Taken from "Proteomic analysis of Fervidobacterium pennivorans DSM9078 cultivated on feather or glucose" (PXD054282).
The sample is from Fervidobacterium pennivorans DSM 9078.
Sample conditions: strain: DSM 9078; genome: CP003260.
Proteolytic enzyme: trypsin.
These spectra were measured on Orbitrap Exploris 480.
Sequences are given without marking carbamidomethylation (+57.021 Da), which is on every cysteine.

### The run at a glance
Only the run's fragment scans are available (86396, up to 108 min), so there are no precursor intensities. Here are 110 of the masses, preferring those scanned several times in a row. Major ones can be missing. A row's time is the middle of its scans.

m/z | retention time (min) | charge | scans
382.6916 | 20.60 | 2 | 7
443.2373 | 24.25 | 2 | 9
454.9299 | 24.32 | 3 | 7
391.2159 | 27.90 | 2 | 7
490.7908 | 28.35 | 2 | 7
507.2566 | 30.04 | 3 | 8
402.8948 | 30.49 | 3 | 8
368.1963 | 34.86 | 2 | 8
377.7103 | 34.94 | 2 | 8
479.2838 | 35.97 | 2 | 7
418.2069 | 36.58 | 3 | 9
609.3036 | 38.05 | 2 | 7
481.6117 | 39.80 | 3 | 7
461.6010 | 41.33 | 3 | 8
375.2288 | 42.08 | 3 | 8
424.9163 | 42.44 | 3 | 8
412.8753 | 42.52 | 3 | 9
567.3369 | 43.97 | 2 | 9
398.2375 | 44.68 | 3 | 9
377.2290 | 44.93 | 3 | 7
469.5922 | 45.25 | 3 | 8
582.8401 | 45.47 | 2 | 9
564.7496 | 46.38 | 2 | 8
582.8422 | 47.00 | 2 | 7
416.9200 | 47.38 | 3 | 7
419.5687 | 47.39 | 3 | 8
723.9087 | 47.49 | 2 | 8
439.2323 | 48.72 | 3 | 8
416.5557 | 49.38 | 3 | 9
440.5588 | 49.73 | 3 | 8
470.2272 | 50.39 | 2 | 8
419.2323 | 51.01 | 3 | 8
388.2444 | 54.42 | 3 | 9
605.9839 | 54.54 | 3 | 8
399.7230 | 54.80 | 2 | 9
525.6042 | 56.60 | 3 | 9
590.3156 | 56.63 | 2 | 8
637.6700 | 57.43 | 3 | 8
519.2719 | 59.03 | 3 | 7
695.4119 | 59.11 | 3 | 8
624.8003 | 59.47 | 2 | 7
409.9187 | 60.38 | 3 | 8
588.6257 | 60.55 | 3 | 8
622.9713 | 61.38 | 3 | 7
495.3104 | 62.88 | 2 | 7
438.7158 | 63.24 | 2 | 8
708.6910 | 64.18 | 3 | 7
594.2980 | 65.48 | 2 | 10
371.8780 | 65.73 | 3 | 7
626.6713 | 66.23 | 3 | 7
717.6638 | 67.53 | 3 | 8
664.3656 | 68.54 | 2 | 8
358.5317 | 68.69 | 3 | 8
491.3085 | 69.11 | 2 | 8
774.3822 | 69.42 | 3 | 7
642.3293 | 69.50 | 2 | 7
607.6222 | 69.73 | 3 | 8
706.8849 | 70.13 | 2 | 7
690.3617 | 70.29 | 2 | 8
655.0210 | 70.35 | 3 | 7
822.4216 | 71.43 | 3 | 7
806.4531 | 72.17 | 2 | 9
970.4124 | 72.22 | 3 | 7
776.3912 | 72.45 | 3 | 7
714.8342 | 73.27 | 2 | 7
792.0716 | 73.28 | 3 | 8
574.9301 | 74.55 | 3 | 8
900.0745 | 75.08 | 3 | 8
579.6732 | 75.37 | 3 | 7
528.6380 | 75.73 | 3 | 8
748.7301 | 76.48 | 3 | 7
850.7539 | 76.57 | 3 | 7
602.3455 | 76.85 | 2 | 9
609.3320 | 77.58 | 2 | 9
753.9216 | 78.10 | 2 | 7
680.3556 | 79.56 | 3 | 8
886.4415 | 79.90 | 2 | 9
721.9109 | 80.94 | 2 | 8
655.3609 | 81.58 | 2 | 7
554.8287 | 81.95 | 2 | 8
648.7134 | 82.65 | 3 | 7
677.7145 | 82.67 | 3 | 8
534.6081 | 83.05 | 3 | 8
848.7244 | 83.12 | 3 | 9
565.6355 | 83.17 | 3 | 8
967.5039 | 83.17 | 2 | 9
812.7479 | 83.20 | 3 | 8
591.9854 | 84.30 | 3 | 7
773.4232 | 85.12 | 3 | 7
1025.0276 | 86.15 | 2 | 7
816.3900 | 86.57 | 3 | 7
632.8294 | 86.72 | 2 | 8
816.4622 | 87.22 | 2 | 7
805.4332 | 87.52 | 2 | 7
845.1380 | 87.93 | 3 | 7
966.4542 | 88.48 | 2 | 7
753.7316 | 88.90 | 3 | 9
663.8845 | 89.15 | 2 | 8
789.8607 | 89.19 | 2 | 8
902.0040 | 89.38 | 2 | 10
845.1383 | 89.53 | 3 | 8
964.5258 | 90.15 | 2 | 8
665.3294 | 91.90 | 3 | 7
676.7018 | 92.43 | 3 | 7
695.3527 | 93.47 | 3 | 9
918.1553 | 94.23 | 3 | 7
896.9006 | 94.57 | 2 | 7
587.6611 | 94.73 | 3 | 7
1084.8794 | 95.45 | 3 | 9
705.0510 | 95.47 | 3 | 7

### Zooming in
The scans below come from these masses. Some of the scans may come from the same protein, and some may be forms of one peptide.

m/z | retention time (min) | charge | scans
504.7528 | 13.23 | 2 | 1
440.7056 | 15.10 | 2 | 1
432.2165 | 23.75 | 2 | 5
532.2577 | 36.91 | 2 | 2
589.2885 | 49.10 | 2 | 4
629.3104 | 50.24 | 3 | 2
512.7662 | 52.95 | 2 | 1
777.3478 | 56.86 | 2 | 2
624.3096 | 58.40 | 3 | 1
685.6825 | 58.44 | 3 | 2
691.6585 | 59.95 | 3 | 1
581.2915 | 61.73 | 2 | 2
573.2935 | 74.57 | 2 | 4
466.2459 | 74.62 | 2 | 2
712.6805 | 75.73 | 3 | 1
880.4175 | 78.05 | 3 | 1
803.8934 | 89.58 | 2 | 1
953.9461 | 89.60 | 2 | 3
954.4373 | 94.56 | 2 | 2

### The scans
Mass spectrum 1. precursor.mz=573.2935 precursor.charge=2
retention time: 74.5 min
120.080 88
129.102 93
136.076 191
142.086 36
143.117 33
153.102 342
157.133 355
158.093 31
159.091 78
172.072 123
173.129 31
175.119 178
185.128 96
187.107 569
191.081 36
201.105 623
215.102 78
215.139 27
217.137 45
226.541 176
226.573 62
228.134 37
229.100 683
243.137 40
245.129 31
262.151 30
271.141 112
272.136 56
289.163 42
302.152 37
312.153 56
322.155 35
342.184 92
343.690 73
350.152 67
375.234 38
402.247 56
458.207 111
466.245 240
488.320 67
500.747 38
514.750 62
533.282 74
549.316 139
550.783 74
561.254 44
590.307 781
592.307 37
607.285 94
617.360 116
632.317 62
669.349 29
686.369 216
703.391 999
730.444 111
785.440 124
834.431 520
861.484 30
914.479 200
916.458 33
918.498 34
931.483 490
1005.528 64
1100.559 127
Assignment: DVPMIGMINR - very high, 99%
What each peak is: 158.093: y1-NH3, 175.119: y1, 187.107: a2, 201.105: internal PM-CO, 215.102: b2, 217.137: internal MI-CO, 228.134: internal IN, 229.100: internal PM, 245.129: internal MI, 272.136: y2-NH3, 289.163: y2, 302.152: internal MIG, 312.153: b3, 342.184: internal PMI, 402.247: y3, 466.245: y8^2, 533.282: y4, 590.307: y5, 686.369: y6-NH3, 703.391: y6, 834.431: y7, 931.483: y8
Probable co-eluting peptide: ALNGVYWEVHGGFLR (3+), giving 185.128: b2, 549.316: y5, 785.440: y7, 914.479: y8, 1100.559: y9

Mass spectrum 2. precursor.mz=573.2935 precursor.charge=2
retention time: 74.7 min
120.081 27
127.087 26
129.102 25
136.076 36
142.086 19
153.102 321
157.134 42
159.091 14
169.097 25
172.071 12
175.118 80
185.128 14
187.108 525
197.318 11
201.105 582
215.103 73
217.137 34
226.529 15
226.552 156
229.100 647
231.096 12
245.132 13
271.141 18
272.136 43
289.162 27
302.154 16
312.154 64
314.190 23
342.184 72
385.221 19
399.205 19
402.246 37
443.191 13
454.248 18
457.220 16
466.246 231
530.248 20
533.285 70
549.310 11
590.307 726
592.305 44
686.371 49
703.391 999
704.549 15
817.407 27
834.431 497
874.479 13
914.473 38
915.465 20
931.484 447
The same precursor as scan 1 and at about the same time. The peaks in common include scan 1's y2, y3, y4, y5, y6, y7, y8 and y8^2.
Assignment: DVPMIGMINR - very high, 99%
What each peak is: 175.118: y1, 187.108: a2, 201.105: internal PM-CO, 215.103: b2, 217.137: internal MI-CO, 229.100: internal PM, 245.132: internal MI, 272.136: y2-NH3, 289.162: y2, 302.154: internal MIG, 312.154: b3, 342.184: internal PMI, 385.221: y3-NH3, 399.205: internal PMIG, 402.246: y3, 443.191: b4, 466.246: y8^2, 530.248: internal PMIGM, 533.285: y4, 590.307: y5, 686.371: y6-NH3, 703.391: y6, 817.407: y7-NH3, 834.431: y7, 931.484: y8

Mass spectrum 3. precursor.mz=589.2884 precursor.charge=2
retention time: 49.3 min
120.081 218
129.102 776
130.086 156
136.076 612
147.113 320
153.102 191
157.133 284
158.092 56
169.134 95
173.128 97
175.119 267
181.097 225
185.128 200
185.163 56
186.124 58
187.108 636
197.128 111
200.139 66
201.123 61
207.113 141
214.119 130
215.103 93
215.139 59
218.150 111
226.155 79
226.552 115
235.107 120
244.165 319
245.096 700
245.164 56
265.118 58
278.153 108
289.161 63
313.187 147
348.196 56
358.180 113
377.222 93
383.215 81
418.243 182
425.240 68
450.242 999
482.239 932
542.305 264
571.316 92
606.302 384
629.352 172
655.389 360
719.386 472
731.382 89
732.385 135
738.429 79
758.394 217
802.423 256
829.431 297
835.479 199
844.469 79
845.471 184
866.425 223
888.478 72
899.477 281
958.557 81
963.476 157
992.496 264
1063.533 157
Against scan 1, the neutral mass is about 31.99 Da heavier. Shared peaks include scan 1's b2, y1 and y2. Shifted by that mass, divided by the ion's charge: scan 1's y7 to 866.425, y8 to 963.476, y8^2 to 482.239.
Assignment: DVPM[+15.9949]IGM[+15.9949]INR - very high, 99%
What each peak is: 158.092: y1-NH3, 175.119: y1, 187.108: a2, 215.103: b2, 289.161: y2, 358.180: internal PM[+15.9949]I, 450.242: y8-CH4SO^2, 482.239: y8^2, 542.305: y5-CH4SO, 606.302: y5, 655.389: y6-CH4SO, 719.386: y6, 802.423: y7-CH4SO, 866.425: y7, 899.477: y8-CH4SO, 963.476: y8

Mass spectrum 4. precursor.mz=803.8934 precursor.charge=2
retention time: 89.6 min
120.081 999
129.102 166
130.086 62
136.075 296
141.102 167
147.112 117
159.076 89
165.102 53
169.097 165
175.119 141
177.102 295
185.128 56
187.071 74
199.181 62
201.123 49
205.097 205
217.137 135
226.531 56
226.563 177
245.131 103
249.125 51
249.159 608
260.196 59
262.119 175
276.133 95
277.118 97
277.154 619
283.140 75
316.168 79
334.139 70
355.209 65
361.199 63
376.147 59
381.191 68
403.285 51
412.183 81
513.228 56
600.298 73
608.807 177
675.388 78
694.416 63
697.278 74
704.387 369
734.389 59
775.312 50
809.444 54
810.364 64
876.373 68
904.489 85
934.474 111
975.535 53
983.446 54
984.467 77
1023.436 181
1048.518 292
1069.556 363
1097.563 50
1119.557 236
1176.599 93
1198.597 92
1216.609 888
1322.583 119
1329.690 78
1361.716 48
Assignment: GFGFEPYDSAYLLK - very high, 99%
What each peak is: 120.081: immonium F, 129.102: y1-H2O, 130.086: y1-NH3, 136.075: immonium Y, 147.112: y1, 177.102: a2, 205.097: b2, 260.196: y2, 262.119: b3, 334.139: internal GFE, 376.147: internal PYD, 694.416: y6, 697.278: internal PYDSAY, 809.444: y7, 1069.556: y9, 1198.597: y10

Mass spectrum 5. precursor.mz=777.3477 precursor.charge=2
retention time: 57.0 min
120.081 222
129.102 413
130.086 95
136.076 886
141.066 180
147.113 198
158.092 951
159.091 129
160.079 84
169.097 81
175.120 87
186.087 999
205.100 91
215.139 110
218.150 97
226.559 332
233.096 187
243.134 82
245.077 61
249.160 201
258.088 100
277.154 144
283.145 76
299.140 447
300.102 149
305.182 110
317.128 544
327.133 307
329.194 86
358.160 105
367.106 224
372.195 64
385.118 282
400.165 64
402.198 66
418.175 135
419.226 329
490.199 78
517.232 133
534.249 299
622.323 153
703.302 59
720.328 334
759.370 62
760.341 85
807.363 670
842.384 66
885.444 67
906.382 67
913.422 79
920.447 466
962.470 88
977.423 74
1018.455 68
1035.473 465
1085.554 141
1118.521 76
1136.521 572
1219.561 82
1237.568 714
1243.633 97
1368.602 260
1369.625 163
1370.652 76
Assignment: NAMTTDLSWDNSAK - very high, 99%
What each peak is: 129.102: y1-H2O, 130.086: y1-NH3, 147.113: y1, 158.092: a2, 159.091: immonium W, 186.087: b2, 205.100: internal MT-CO, 218.150: y2, 233.096: internal MT, 300.102: b3-NH3, 305.182: y3, 317.128: b3, 400.165: b4-H2O, 402.198: y4-NH3, 418.175: b4, 419.226: y4, 534.249: y5, 703.302: y6-NH3, 720.328: y6, 807.363: y7, 920.447: y8, 1018.455: y9-NH3, 1035.473: y9, 1118.521: y10-H2O, 1136.521: y10, 1219.561: y11-H2O, 1237.568: y11, 1368.602: y12

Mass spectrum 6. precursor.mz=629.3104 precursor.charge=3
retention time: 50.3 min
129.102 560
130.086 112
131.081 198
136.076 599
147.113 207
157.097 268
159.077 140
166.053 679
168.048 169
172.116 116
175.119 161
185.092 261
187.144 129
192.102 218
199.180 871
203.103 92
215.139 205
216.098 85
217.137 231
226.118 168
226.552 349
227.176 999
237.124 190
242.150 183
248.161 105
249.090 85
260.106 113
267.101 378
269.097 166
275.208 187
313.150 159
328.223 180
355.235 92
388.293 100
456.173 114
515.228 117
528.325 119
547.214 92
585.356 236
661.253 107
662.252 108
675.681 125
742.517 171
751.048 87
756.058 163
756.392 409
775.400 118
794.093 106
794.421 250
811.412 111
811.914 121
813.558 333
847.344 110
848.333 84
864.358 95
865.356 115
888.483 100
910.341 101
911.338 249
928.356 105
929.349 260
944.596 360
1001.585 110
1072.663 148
Assignment: YTGGLADTVKEYNPETK - low, 60%
What each peak is: 129.102: y1-H2O, 130.086: y1-NH3, 136.076: immonium Y, 147.113: y1, 237.124: a2, 248.161: y2, 811.412: y15^2, 811.914: y15^2 M+1

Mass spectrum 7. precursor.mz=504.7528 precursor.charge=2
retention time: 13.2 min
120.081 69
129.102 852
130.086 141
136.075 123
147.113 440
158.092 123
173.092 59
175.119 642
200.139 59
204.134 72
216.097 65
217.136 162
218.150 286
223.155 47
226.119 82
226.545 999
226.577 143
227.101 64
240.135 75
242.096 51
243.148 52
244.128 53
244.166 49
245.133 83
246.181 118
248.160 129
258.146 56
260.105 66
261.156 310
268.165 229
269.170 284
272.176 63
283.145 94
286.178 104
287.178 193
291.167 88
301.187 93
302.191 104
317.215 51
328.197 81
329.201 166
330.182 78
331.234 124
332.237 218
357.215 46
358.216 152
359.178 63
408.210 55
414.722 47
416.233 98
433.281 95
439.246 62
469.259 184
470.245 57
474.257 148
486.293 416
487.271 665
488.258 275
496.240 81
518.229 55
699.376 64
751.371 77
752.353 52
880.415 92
Assignment: KEYNPETK - moderate, 80%
What each peak is: 129.102: y1-H2O, 130.086: y1-NH3, 136.075: immonium Y, 147.113: y1, 240.135: b2-H2O, 248.160: y2, 258.146: b2, 474.257: y4, 496.240: prec-NH3^2, 518.229: b4-NH3, 751.371: y6, 880.415: y7

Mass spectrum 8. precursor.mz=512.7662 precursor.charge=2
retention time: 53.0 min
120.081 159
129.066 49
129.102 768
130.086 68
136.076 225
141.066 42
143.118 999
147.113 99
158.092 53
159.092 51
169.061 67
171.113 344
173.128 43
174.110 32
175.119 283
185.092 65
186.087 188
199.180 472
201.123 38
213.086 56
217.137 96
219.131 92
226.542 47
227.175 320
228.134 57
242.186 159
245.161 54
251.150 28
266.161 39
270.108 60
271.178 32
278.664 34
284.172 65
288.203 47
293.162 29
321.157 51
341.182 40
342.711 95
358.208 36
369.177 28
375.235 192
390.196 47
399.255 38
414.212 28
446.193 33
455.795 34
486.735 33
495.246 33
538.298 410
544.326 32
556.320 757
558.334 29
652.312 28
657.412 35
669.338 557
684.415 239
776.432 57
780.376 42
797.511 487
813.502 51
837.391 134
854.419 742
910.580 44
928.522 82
Assignment: GLGQMYSLR - very high, 99%
What each peak is: 136.076: immonium Y, 143.118: a2, 158.092: y1-NH3, 171.113: b2, 173.128: internal SL-CO, 175.119: y1, 186.087: internal GQ, 201.123: internal SL, 228.134: b3, 271.178: y2-NH3, 288.203: y2, 358.208: y3-NH3, 375.235: y3, 390.196: y6-H2O^2, 538.298: y4, 652.312: y5-NH3, 669.338: y5, 780.376: y6-NH3, 837.391: y7-NH3, 854.419: y7

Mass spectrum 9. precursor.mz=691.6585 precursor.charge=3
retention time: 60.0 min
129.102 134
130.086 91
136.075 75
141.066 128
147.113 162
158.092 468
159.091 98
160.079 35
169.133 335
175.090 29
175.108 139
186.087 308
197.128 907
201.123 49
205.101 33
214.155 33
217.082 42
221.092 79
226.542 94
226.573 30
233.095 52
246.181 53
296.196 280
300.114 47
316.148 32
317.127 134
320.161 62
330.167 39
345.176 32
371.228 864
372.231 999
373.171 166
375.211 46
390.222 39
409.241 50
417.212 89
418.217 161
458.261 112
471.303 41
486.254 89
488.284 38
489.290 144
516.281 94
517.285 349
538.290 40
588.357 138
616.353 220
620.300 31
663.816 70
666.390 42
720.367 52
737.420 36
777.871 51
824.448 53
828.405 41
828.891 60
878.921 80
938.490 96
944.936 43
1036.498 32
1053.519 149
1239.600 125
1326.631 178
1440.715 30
Against scan 5, this peptide measures about 519.27 Da heavier. Recurring here: that scan's b2, b3 and y1. Moved by the same mass: that scan's y2 to 737.420 (y6 here), y3 to 824.448 (y7 here), y4 to 938.490 (y8 here), y5 to 1053.519 (y9 here), y6 to 1239.600 (y10 here).
Assignment: NAMTTDLSWDNSAKEYVK - very high, 99%
What each peak is: 129.102: y1-H2O, 130.086: y1-NH3, 136.075: immonium Y, 147.113: y1, 158.092: a2, 159.091: immonium W, 186.087: b2, 246.181: y2, 316.148: internal DLS, 317.127: b3, 330.167: internal TDL, 409.241: y3, 538.290: y4, 620.300: y10^2, 663.816: y11^2, 666.390: y5, 720.367: y12^2, 737.420: y6, 777.871: y13^2, 824.448: y7, 828.405: y14^2, 878.921: y15^2, 938.490: y8, 1036.498: y9-NH3, 1053.519: y9, 1239.600: y10, 1326.631: y11

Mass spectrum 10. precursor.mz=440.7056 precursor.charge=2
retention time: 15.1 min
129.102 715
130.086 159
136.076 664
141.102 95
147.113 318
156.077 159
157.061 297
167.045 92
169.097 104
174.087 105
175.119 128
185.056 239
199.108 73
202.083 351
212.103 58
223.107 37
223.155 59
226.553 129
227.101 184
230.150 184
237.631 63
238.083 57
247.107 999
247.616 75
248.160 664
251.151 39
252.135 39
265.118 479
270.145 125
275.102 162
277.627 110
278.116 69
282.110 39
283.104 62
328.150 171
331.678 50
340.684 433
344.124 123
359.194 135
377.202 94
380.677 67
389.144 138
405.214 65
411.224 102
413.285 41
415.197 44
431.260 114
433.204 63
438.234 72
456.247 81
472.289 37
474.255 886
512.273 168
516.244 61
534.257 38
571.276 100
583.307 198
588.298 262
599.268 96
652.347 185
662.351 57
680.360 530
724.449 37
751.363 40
Assignment: EYNPETK - very high, 99%
What each peak is: 129.102: y1-H2O, 130.086: y1-NH3, 136.076: immonium Y, 147.113: y1, 230.150: y2-H2O, 237.631: y4^2, 248.160: y2, 265.118: a2, 275.102: b2-H2O, 328.150: internal PET, 359.194: y3-H2O, 377.202: y3, 389.144: b3-H2O, 456.247: y4-H2O, 474.255: y4, 571.276: y5-NH3, 588.298: y5, 751.363: y6

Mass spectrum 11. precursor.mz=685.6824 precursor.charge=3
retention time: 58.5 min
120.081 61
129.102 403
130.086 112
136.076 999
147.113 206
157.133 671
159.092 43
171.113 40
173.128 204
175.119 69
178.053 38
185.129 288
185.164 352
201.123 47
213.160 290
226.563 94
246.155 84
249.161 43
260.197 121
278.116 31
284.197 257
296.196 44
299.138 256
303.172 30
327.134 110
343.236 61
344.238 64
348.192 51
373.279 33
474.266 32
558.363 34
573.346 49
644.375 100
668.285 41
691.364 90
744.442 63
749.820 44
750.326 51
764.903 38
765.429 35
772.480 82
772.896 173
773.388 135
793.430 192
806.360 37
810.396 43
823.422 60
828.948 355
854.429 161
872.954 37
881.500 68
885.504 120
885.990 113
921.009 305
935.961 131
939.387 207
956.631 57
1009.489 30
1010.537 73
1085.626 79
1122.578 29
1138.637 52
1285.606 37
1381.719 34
Assignment: ALYYYNEKEHWNALIK - very high, 99%
What each peak is: 129.102: y1-H2O, 130.086: y1-NH3, 136.076: immonium Y, 147.113: y1, 157.133: a2, 159.092: immonium W, 185.129: b2, 260.197: y2, 278.116: internal YN, 299.138: internal YY-CO, 327.134: internal YY, 348.192: b3, 373.279: y3, 558.363: y5, 691.364: y11^2, 744.442: y6, 772.896: y12^2, 806.360: b12^2, 854.429: y13^2, 881.500: y7, 935.961: y14^2, 1010.537: y8, 1138.637: y9, 1381.719: y11
Probable co-eluting peptide: VIAIAGAEDKEAIKAVVEAR (3+), giving 175.119: y1, 213.160: b2, 246.155: y2, 284.197: b3, 474.266: y4, 644.375: y6, 1085.626: y10

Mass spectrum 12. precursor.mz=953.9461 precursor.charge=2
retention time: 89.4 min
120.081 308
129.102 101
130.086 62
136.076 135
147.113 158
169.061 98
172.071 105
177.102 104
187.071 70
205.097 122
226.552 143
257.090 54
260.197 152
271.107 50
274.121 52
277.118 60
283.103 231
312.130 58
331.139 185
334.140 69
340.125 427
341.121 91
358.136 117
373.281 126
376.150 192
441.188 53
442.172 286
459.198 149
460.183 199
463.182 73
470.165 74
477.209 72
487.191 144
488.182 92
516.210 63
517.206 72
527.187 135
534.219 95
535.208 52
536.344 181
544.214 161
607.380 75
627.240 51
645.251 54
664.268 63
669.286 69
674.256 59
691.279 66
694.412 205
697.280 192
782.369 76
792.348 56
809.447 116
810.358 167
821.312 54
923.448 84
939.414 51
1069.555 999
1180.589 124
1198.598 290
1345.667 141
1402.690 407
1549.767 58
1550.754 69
Compared with scan 4, this peptide measures about 300.11 Da heavier. The peaks in common include that scan's y1, y2, y6, y7, y9 and y10.
Assignment: EGNGFGFEPYDSAYLLK - very high, 99%
What each peak is: 120.081: immonium F, 129.102: y1-H2O, 130.086: y1-NH3, 136.076: immonium Y, 147.113: y1, 169.061: b2-H2O, 172.071: internal GN, 177.102: internal GF-CO, 187.071: b2, 205.097: internal GF, 260.197: y2, 277.118: internal FE, 283.103: b3-H2O, 334.140: internal GFE, 340.125: b4-H2O, 358.136: b4, 373.281: y3, 376.150: internal PYD, 463.182: internal PYDS, 487.191: b5-H2O, 488.182: b5-NH3, 534.219: internal PYDSA, 536.344: y4, 544.214: b6-H2O, 607.380: y5, 691.279: b7-H2O, 694.412: y6, 697.280: internal PYDSAY, 809.447: y7, 821.312: b8-NH3, 1069.555: y9, 1180.589: y10-H2O, 1198.598: y10, 1345.667: y11, 1402.690: y12, 1549.767: y13

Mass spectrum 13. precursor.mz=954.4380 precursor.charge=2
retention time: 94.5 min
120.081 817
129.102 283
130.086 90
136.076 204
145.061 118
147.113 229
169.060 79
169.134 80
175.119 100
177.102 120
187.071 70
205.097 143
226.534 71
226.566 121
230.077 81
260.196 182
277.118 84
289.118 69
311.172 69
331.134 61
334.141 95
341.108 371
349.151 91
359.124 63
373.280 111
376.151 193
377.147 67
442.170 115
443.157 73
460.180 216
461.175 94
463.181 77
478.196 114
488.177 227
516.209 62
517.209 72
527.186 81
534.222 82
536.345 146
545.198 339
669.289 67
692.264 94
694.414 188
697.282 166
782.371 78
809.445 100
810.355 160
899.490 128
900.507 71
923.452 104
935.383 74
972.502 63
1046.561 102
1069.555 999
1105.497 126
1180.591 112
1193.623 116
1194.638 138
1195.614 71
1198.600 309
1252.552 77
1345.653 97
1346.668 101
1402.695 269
Relative to scan 12, this peptide measures about 0.98 Da heavier. Shared peaks include scan 12's y3, y4, y6, y7, y9, y10, y11 and y12. Shifted by that mass: that scan's b4 to 359.124.
Assignment: EGN[+0.9840]GFGFEPYDSAYLLK - very high, 98%
What each peak is: 120.081: immonium F, 129.102: y1-H2O, 130.086: y1-NH3, 136.076: immonium Y, 147.113: y1, 169.060: b2-H2O, 177.102: internal GF-CO, 187.071: b2, 205.097: internal GF, 230.077: internal GN[+0.9840]G, 260.196: y2, 277.118: internal FE, 334.141: internal GFE, 341.108: b4-H2O, 359.124: b4, 373.280: y3, 376.151: internal PYD, 377.147: internal GN[+0.9840]GF, 463.181: internal PYDS, 488.177: b5-H2O, 534.222: internal PYDSA, 536.345: y4, 545.198: b6-H2O, 692.264: b7-H2O, 694.414: y6, 697.282: internal PYDSAY, 809.445: y7, 972.502: y8, 1069.555: y9, 1180.591: y10-H2O, 1198.600: y10, 1345.653: y11, 1346.668: y11 M+1, 1402.695: y12

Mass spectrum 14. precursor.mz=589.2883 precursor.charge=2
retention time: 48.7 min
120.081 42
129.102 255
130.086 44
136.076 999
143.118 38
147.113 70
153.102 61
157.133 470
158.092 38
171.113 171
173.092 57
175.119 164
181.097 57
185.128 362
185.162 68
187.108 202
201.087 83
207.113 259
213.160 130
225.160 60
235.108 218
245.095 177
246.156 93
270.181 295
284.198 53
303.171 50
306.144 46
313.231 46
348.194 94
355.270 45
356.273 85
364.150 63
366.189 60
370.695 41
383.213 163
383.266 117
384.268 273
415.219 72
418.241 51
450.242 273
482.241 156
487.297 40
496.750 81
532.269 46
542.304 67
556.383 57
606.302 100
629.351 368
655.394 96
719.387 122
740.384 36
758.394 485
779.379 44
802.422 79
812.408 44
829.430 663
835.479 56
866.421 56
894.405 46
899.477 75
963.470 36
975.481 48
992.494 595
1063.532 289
Same precursor as scan 3. Recurring here: scan 3's y1, y5, y6, y7, y8 and y8^2.
Assignment: DVPM[+15.9949]IGM[+15.9949]INR - high, 90%
What each peak is: 158.092: y1-NH3, 175.119: y1, 187.108: a2, 450.242: y8-CH4SO^2, 482.241: y8^2, 542.304: y5-CH4SO, 606.302: y5, 719.387: y6, 802.422: y7-CH4SO, 866.421: y7, 899.477: y8-CH4SO, 963.470: y8

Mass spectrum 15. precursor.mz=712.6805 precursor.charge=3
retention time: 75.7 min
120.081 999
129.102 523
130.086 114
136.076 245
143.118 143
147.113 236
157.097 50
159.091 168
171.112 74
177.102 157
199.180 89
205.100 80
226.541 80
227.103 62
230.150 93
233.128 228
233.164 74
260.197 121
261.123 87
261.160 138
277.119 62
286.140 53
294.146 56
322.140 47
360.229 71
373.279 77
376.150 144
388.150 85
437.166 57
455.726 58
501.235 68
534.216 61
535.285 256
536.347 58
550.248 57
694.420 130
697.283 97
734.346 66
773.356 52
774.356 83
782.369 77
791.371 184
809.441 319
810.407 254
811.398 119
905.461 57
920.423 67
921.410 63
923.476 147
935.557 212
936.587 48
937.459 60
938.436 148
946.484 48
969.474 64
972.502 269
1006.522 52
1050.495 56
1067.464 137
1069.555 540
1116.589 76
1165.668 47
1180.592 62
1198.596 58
Relative to scan 12, this peptide measures about 229.14 Da heavier. The peaks in common include that scan's y1, y2, y3, y4, y6, y7, y9 and y10.
Assignment: TKEGNGFGFEPYDSAYLLK - very high, 99%
What each peak is: 120.081: immonium F, 129.102: y1-H2O, 130.086: y1-NH3, 136.076: immonium Y, 147.113: y1, 227.103: internal EP, 230.150: b2, 233.128: internal PY-CO, 260.197: y2, 261.123: internal PY, 277.119: internal FE, 294.146: b6^2, 322.140: internal SAY, 373.279: y3, 376.150: internal PYD, 437.166: internal YDSA, 534.216: internal PYDSA, 535.285: y9^2, 536.347: y4, 694.420: y6, 697.283: internal PYDSAY, 734.346: b7, 773.356: b8-H2O, 791.371: b8, 809.441: y7, 920.423: b9-H2O, 921.410: b9-NH3, 938.436: b9, 972.502: y8, 1069.555: y9, 1180.592: y10-H2O, 1198.596: y10

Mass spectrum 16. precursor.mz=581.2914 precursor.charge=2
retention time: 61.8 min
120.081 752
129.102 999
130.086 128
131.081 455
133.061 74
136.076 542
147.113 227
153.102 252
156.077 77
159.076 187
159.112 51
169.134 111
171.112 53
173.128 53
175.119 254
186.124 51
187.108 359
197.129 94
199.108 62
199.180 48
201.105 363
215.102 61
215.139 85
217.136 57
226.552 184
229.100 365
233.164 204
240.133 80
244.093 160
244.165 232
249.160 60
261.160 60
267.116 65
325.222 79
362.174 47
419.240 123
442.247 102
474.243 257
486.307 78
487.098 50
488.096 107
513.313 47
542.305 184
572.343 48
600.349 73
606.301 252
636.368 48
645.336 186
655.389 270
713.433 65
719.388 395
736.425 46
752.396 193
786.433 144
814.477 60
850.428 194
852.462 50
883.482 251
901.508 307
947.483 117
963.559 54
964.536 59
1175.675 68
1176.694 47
Against scan 14, this peptide measures about 15.99 Da lighter. Shared peaks include scan 14's y1, y5 and y6. Moved by the same mass, divided by the ion's charge: scan 14's y7 to 850.428, y8 to 947.483, y8^2 to 474.243.
Assignment: DVPMIGM[+15.9949]INR - very high, 99%
What each peak is: 175.119: y1, 187.108: a2, 215.102: b2, 442.247: y8-CH4SO^2, 474.243: y8^2, 542.305: y5-CH4SO, 606.301: y5, 655.389: y6-CH4SO, 719.388: y6, 786.433: y7-CH4SO, 850.428: y7, 883.482: y8-CH4SO, 947.483: y8

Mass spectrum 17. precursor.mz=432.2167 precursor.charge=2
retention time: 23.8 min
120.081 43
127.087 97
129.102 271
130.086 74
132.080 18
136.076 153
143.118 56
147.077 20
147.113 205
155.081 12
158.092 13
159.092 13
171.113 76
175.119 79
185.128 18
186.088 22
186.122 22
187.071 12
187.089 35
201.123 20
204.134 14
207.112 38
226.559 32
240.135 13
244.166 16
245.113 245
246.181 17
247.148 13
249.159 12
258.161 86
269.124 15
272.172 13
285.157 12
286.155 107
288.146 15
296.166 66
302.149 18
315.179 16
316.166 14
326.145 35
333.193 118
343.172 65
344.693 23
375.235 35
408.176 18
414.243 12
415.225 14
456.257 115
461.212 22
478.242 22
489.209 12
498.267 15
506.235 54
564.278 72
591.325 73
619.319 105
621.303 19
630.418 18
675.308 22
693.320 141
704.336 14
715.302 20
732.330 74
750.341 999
Assignment: LGERYPE - very high, 99%
What each peak is: 136.076: immonium Y, 143.118: a2, 171.113: b2, 187.071: internal GE, 245.113: y2, 343.172: internal GER, 408.176: y3, 456.257: b4, 506.235: internal GERY, 564.278: y4, 591.325: a5, 619.319: b5, 675.308: y5-H2O, 693.320: y5, 732.330: y6-H2O, 750.341: y6

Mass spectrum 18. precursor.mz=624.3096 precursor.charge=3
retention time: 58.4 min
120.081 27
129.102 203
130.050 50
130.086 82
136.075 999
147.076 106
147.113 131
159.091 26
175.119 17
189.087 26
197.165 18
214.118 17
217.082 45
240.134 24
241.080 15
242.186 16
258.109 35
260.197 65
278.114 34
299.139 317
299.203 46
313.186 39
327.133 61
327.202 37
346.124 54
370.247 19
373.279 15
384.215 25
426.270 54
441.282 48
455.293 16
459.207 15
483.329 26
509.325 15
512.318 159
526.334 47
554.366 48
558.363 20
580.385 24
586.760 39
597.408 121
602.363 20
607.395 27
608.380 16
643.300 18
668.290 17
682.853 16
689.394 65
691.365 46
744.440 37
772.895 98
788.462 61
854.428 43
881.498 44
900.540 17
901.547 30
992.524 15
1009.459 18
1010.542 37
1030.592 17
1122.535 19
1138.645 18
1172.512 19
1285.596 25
Relative to scan 11, this peptide measures about 184.12 Da lighter. The peaks in common include scan 11's y5, y6, y7, y8, y9, y11^2, y12^2 and y13^2.
Assignment: YYYNEKEHWNALIK - very high, 99%
What each peak is: 129.102: y1-H2O, 130.086: y1-NH3, 136.075: immonium Y, 147.113: y1, 159.091: immonium W, 242.186: y2-H2O, 260.197: y2, 278.114: internal YN, 299.139: a2, 327.133: b2, 373.279: y3, 558.363: y5, 682.853: y11-NH3^2, 691.365: y11^2, 744.440: y6, 772.895: y12^2, 854.428: y13^2, 881.498: y7, 992.524: y8-H2O, 1010.542: y8, 1138.645: y9

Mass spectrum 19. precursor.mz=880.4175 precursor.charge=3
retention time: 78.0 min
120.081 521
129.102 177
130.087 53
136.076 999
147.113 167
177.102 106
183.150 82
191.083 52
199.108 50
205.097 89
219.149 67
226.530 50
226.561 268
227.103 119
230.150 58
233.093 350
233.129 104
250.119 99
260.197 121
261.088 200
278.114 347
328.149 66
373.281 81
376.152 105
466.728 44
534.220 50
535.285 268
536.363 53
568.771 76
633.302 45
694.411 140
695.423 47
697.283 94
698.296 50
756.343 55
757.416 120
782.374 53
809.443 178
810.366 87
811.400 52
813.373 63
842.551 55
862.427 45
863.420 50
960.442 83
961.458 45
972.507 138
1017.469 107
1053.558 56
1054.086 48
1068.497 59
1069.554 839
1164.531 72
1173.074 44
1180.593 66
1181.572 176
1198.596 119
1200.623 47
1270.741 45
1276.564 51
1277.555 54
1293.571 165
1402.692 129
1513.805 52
Against scan 15, the neutral mass is about 503.21 Da heavier. Shared peaks include scan 15's y2, y3, y6, y7, y8, y9, y9^2 and y10.
Assignment: YNPETKEGNGFGFEPYDSAYLLK - very high, 99%
What each peak is: 120.081: immonium F, 129.102: y1-H2O, 130.087: y1-NH3, 136.076: immonium Y, 147.113: y1, 177.102: internal GF-CO, 199.108: internal PE-CO, 205.097: internal GF, 227.103: internal PE, 230.150: internal TK, 250.119: a2, 260.197: y2, 261.088: b2-NH3, 278.114: b2, 328.149: internal PET, 373.281: y3, 376.152: internal PYD, 534.220: internal PYDSA, 535.285: y9^2, 694.411: y6, 697.283: internal PYDSAY, 809.443: y7, 972.507: y8, 1069.554: y9, 1180.593: y10-H2O, 1181.572: y21^2, 1198.596: y10, 1276.564: b12-H2O, 1277.555: b12-NH3, 1402.692: y12

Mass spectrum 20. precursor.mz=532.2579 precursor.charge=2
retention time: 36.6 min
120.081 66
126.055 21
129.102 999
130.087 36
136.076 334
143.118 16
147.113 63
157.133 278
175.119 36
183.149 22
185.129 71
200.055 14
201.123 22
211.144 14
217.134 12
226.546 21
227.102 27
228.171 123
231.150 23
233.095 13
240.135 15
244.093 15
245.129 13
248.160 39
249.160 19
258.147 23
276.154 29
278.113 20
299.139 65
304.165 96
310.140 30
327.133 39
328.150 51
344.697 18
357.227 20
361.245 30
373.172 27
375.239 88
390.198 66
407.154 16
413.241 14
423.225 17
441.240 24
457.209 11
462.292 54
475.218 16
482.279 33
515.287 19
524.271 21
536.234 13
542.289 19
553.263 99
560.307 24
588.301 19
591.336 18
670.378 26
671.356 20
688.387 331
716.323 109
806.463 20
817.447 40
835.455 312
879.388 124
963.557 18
Against scan 11, this peptide measures about 991.52 Da lighter. The peaks in common include scan 11's b2 and y1. Moved by the same mass: scan 11's y11 to 390.198 (y3 here).
Assignment: ALYYYNEK - very high, 99%
What each peak is: 129.102: y1-H2O, 130.087: y1-NH3, 136.076: immonium Y, 147.113: y1, 157.133: a2, 185.129: b2, 258.147: y2-H2O, 276.154: y2, 373.172: y3-NH3, 390.198: y3, 407.154: internal YNE, 536.234: y4-NH3, 553.263: y4, 716.323: y5, 879.388: y6

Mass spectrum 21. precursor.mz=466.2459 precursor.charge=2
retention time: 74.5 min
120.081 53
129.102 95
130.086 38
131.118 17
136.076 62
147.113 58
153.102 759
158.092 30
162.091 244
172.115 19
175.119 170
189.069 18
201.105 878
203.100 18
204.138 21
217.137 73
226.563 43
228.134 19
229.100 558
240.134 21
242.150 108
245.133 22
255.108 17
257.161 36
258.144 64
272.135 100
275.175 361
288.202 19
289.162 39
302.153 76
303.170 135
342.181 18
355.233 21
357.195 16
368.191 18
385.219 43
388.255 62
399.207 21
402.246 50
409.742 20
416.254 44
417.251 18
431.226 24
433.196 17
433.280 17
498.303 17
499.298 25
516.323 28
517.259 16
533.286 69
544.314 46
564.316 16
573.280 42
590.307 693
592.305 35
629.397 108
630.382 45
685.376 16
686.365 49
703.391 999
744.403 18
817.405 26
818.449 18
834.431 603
Compared with scan 1, the neutral mass is about 214.10 Da lighter. Shared peaks include scan 1's y1, y2, y3, y4, y5, y6 and y7.
Assignment: PMIGMINR - very high, 99%
What each peak is: 158.092: y1-NH3, 175.119: y1, 189.069: internal GM, 201.105: a2, 217.137: internal MI-CO, 228.134: internal IN, 229.100: b2, 245.133: internal MI, 272.135: y2-NH3, 289.162: y2, 302.153: internal MIG, 342.181: b3, 385.219: y3-NH3, 399.207: b4, 402.246: y3, 433.196: internal MIGM, 533.286: y4, 573.280: y5-NH3, 590.307: y5, 686.365: y6-NH3, 703.391: y6, 817.405: y7-NH3, 834.431: y7

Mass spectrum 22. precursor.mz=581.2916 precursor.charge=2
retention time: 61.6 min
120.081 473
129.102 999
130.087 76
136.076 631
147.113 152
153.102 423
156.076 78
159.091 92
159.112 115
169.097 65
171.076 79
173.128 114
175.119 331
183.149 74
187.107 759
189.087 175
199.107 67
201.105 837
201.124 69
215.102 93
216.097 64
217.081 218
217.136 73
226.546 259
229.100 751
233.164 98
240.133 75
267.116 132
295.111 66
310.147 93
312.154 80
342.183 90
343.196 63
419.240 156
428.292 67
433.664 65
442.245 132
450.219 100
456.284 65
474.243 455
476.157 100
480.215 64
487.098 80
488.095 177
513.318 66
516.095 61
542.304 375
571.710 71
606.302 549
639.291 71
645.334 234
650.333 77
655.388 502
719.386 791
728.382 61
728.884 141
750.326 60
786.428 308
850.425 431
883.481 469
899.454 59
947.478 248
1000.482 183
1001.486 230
Same precursor as scan 16 and at about the same time. Shared peaks include scan 16's b2, y1, y5, y6, y7, y8 and y8^2.
Assignment: DVPMIGM[+15.9949]INR - very high, 99%
What each peak is: 175.119: y1, 187.107: a2, 215.102: b2, 312.154: b3, 342.183: internal PMI, 442.245: y8-CH4SO^2, 474.243: y8^2, 542.304: y5-CH4SO, 606.302: y5, 655.388: y6-CH4SO, 719.386: y6, 786.428: y7-CH4SO, 850.425: y7, 883.481: y8-CH4SO, 947.478: y8

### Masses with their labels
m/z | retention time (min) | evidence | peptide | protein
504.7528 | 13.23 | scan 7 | KEYNPETK (uncertain) | glgA, if the peptide is right
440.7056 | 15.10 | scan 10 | EYNPETK | glgA
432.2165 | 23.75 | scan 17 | LGERYPE | glgA
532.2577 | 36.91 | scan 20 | ALYYYNEK | glgA
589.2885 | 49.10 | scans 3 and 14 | DVPM[+15.9949]IGM[+15.9949]INR | glgA
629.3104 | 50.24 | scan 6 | YTGGLADTVKEYNPETK (uncertain) | glgA, if the peptide is right
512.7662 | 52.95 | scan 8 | GLGQMYSLR | glgA
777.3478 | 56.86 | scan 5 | NAMTTDLSWDNSAK | glgA
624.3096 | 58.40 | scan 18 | YYYNEKEHWNALIK | glgA
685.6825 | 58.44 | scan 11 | ALYYYNEKEHWNALIK | glgA
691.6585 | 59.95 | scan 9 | NAMTTDLSWDNSAKEYVK | glgA
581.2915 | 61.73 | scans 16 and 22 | DVPMIGM[+15.9949]INR | glgA
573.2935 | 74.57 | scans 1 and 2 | DVPMIGMINR | glgA
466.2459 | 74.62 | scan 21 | PMIGMINR | glgA
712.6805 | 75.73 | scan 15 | TKEGNGFGFEPYDSAYLLK | glgA
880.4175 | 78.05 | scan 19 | YNPETKEGNGFGFEPYDSAYLLK | glgA
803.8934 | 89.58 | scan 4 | GFGFEPYDSAYLLK | glgA
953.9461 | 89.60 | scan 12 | EGNGFGFEPYDSAYLLK | glgA
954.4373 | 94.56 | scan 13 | EGN[+0.9840]GFGFEPYDSAYLLK | glgA

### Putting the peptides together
- Scans 1, 2, 3, 4, 5, 8, 9, 10, 11, 12, 13, 14, 15, 16, 17, 18, 19, 20, 21 and 22: 14 peptides of Glycogen synthase (glgA, H9UAQ9). These scans cover residues 297-306, 347-353, 386-394, 413-436 and 441-474 of its 484 residues. Scans 6 and 7 may belong here too.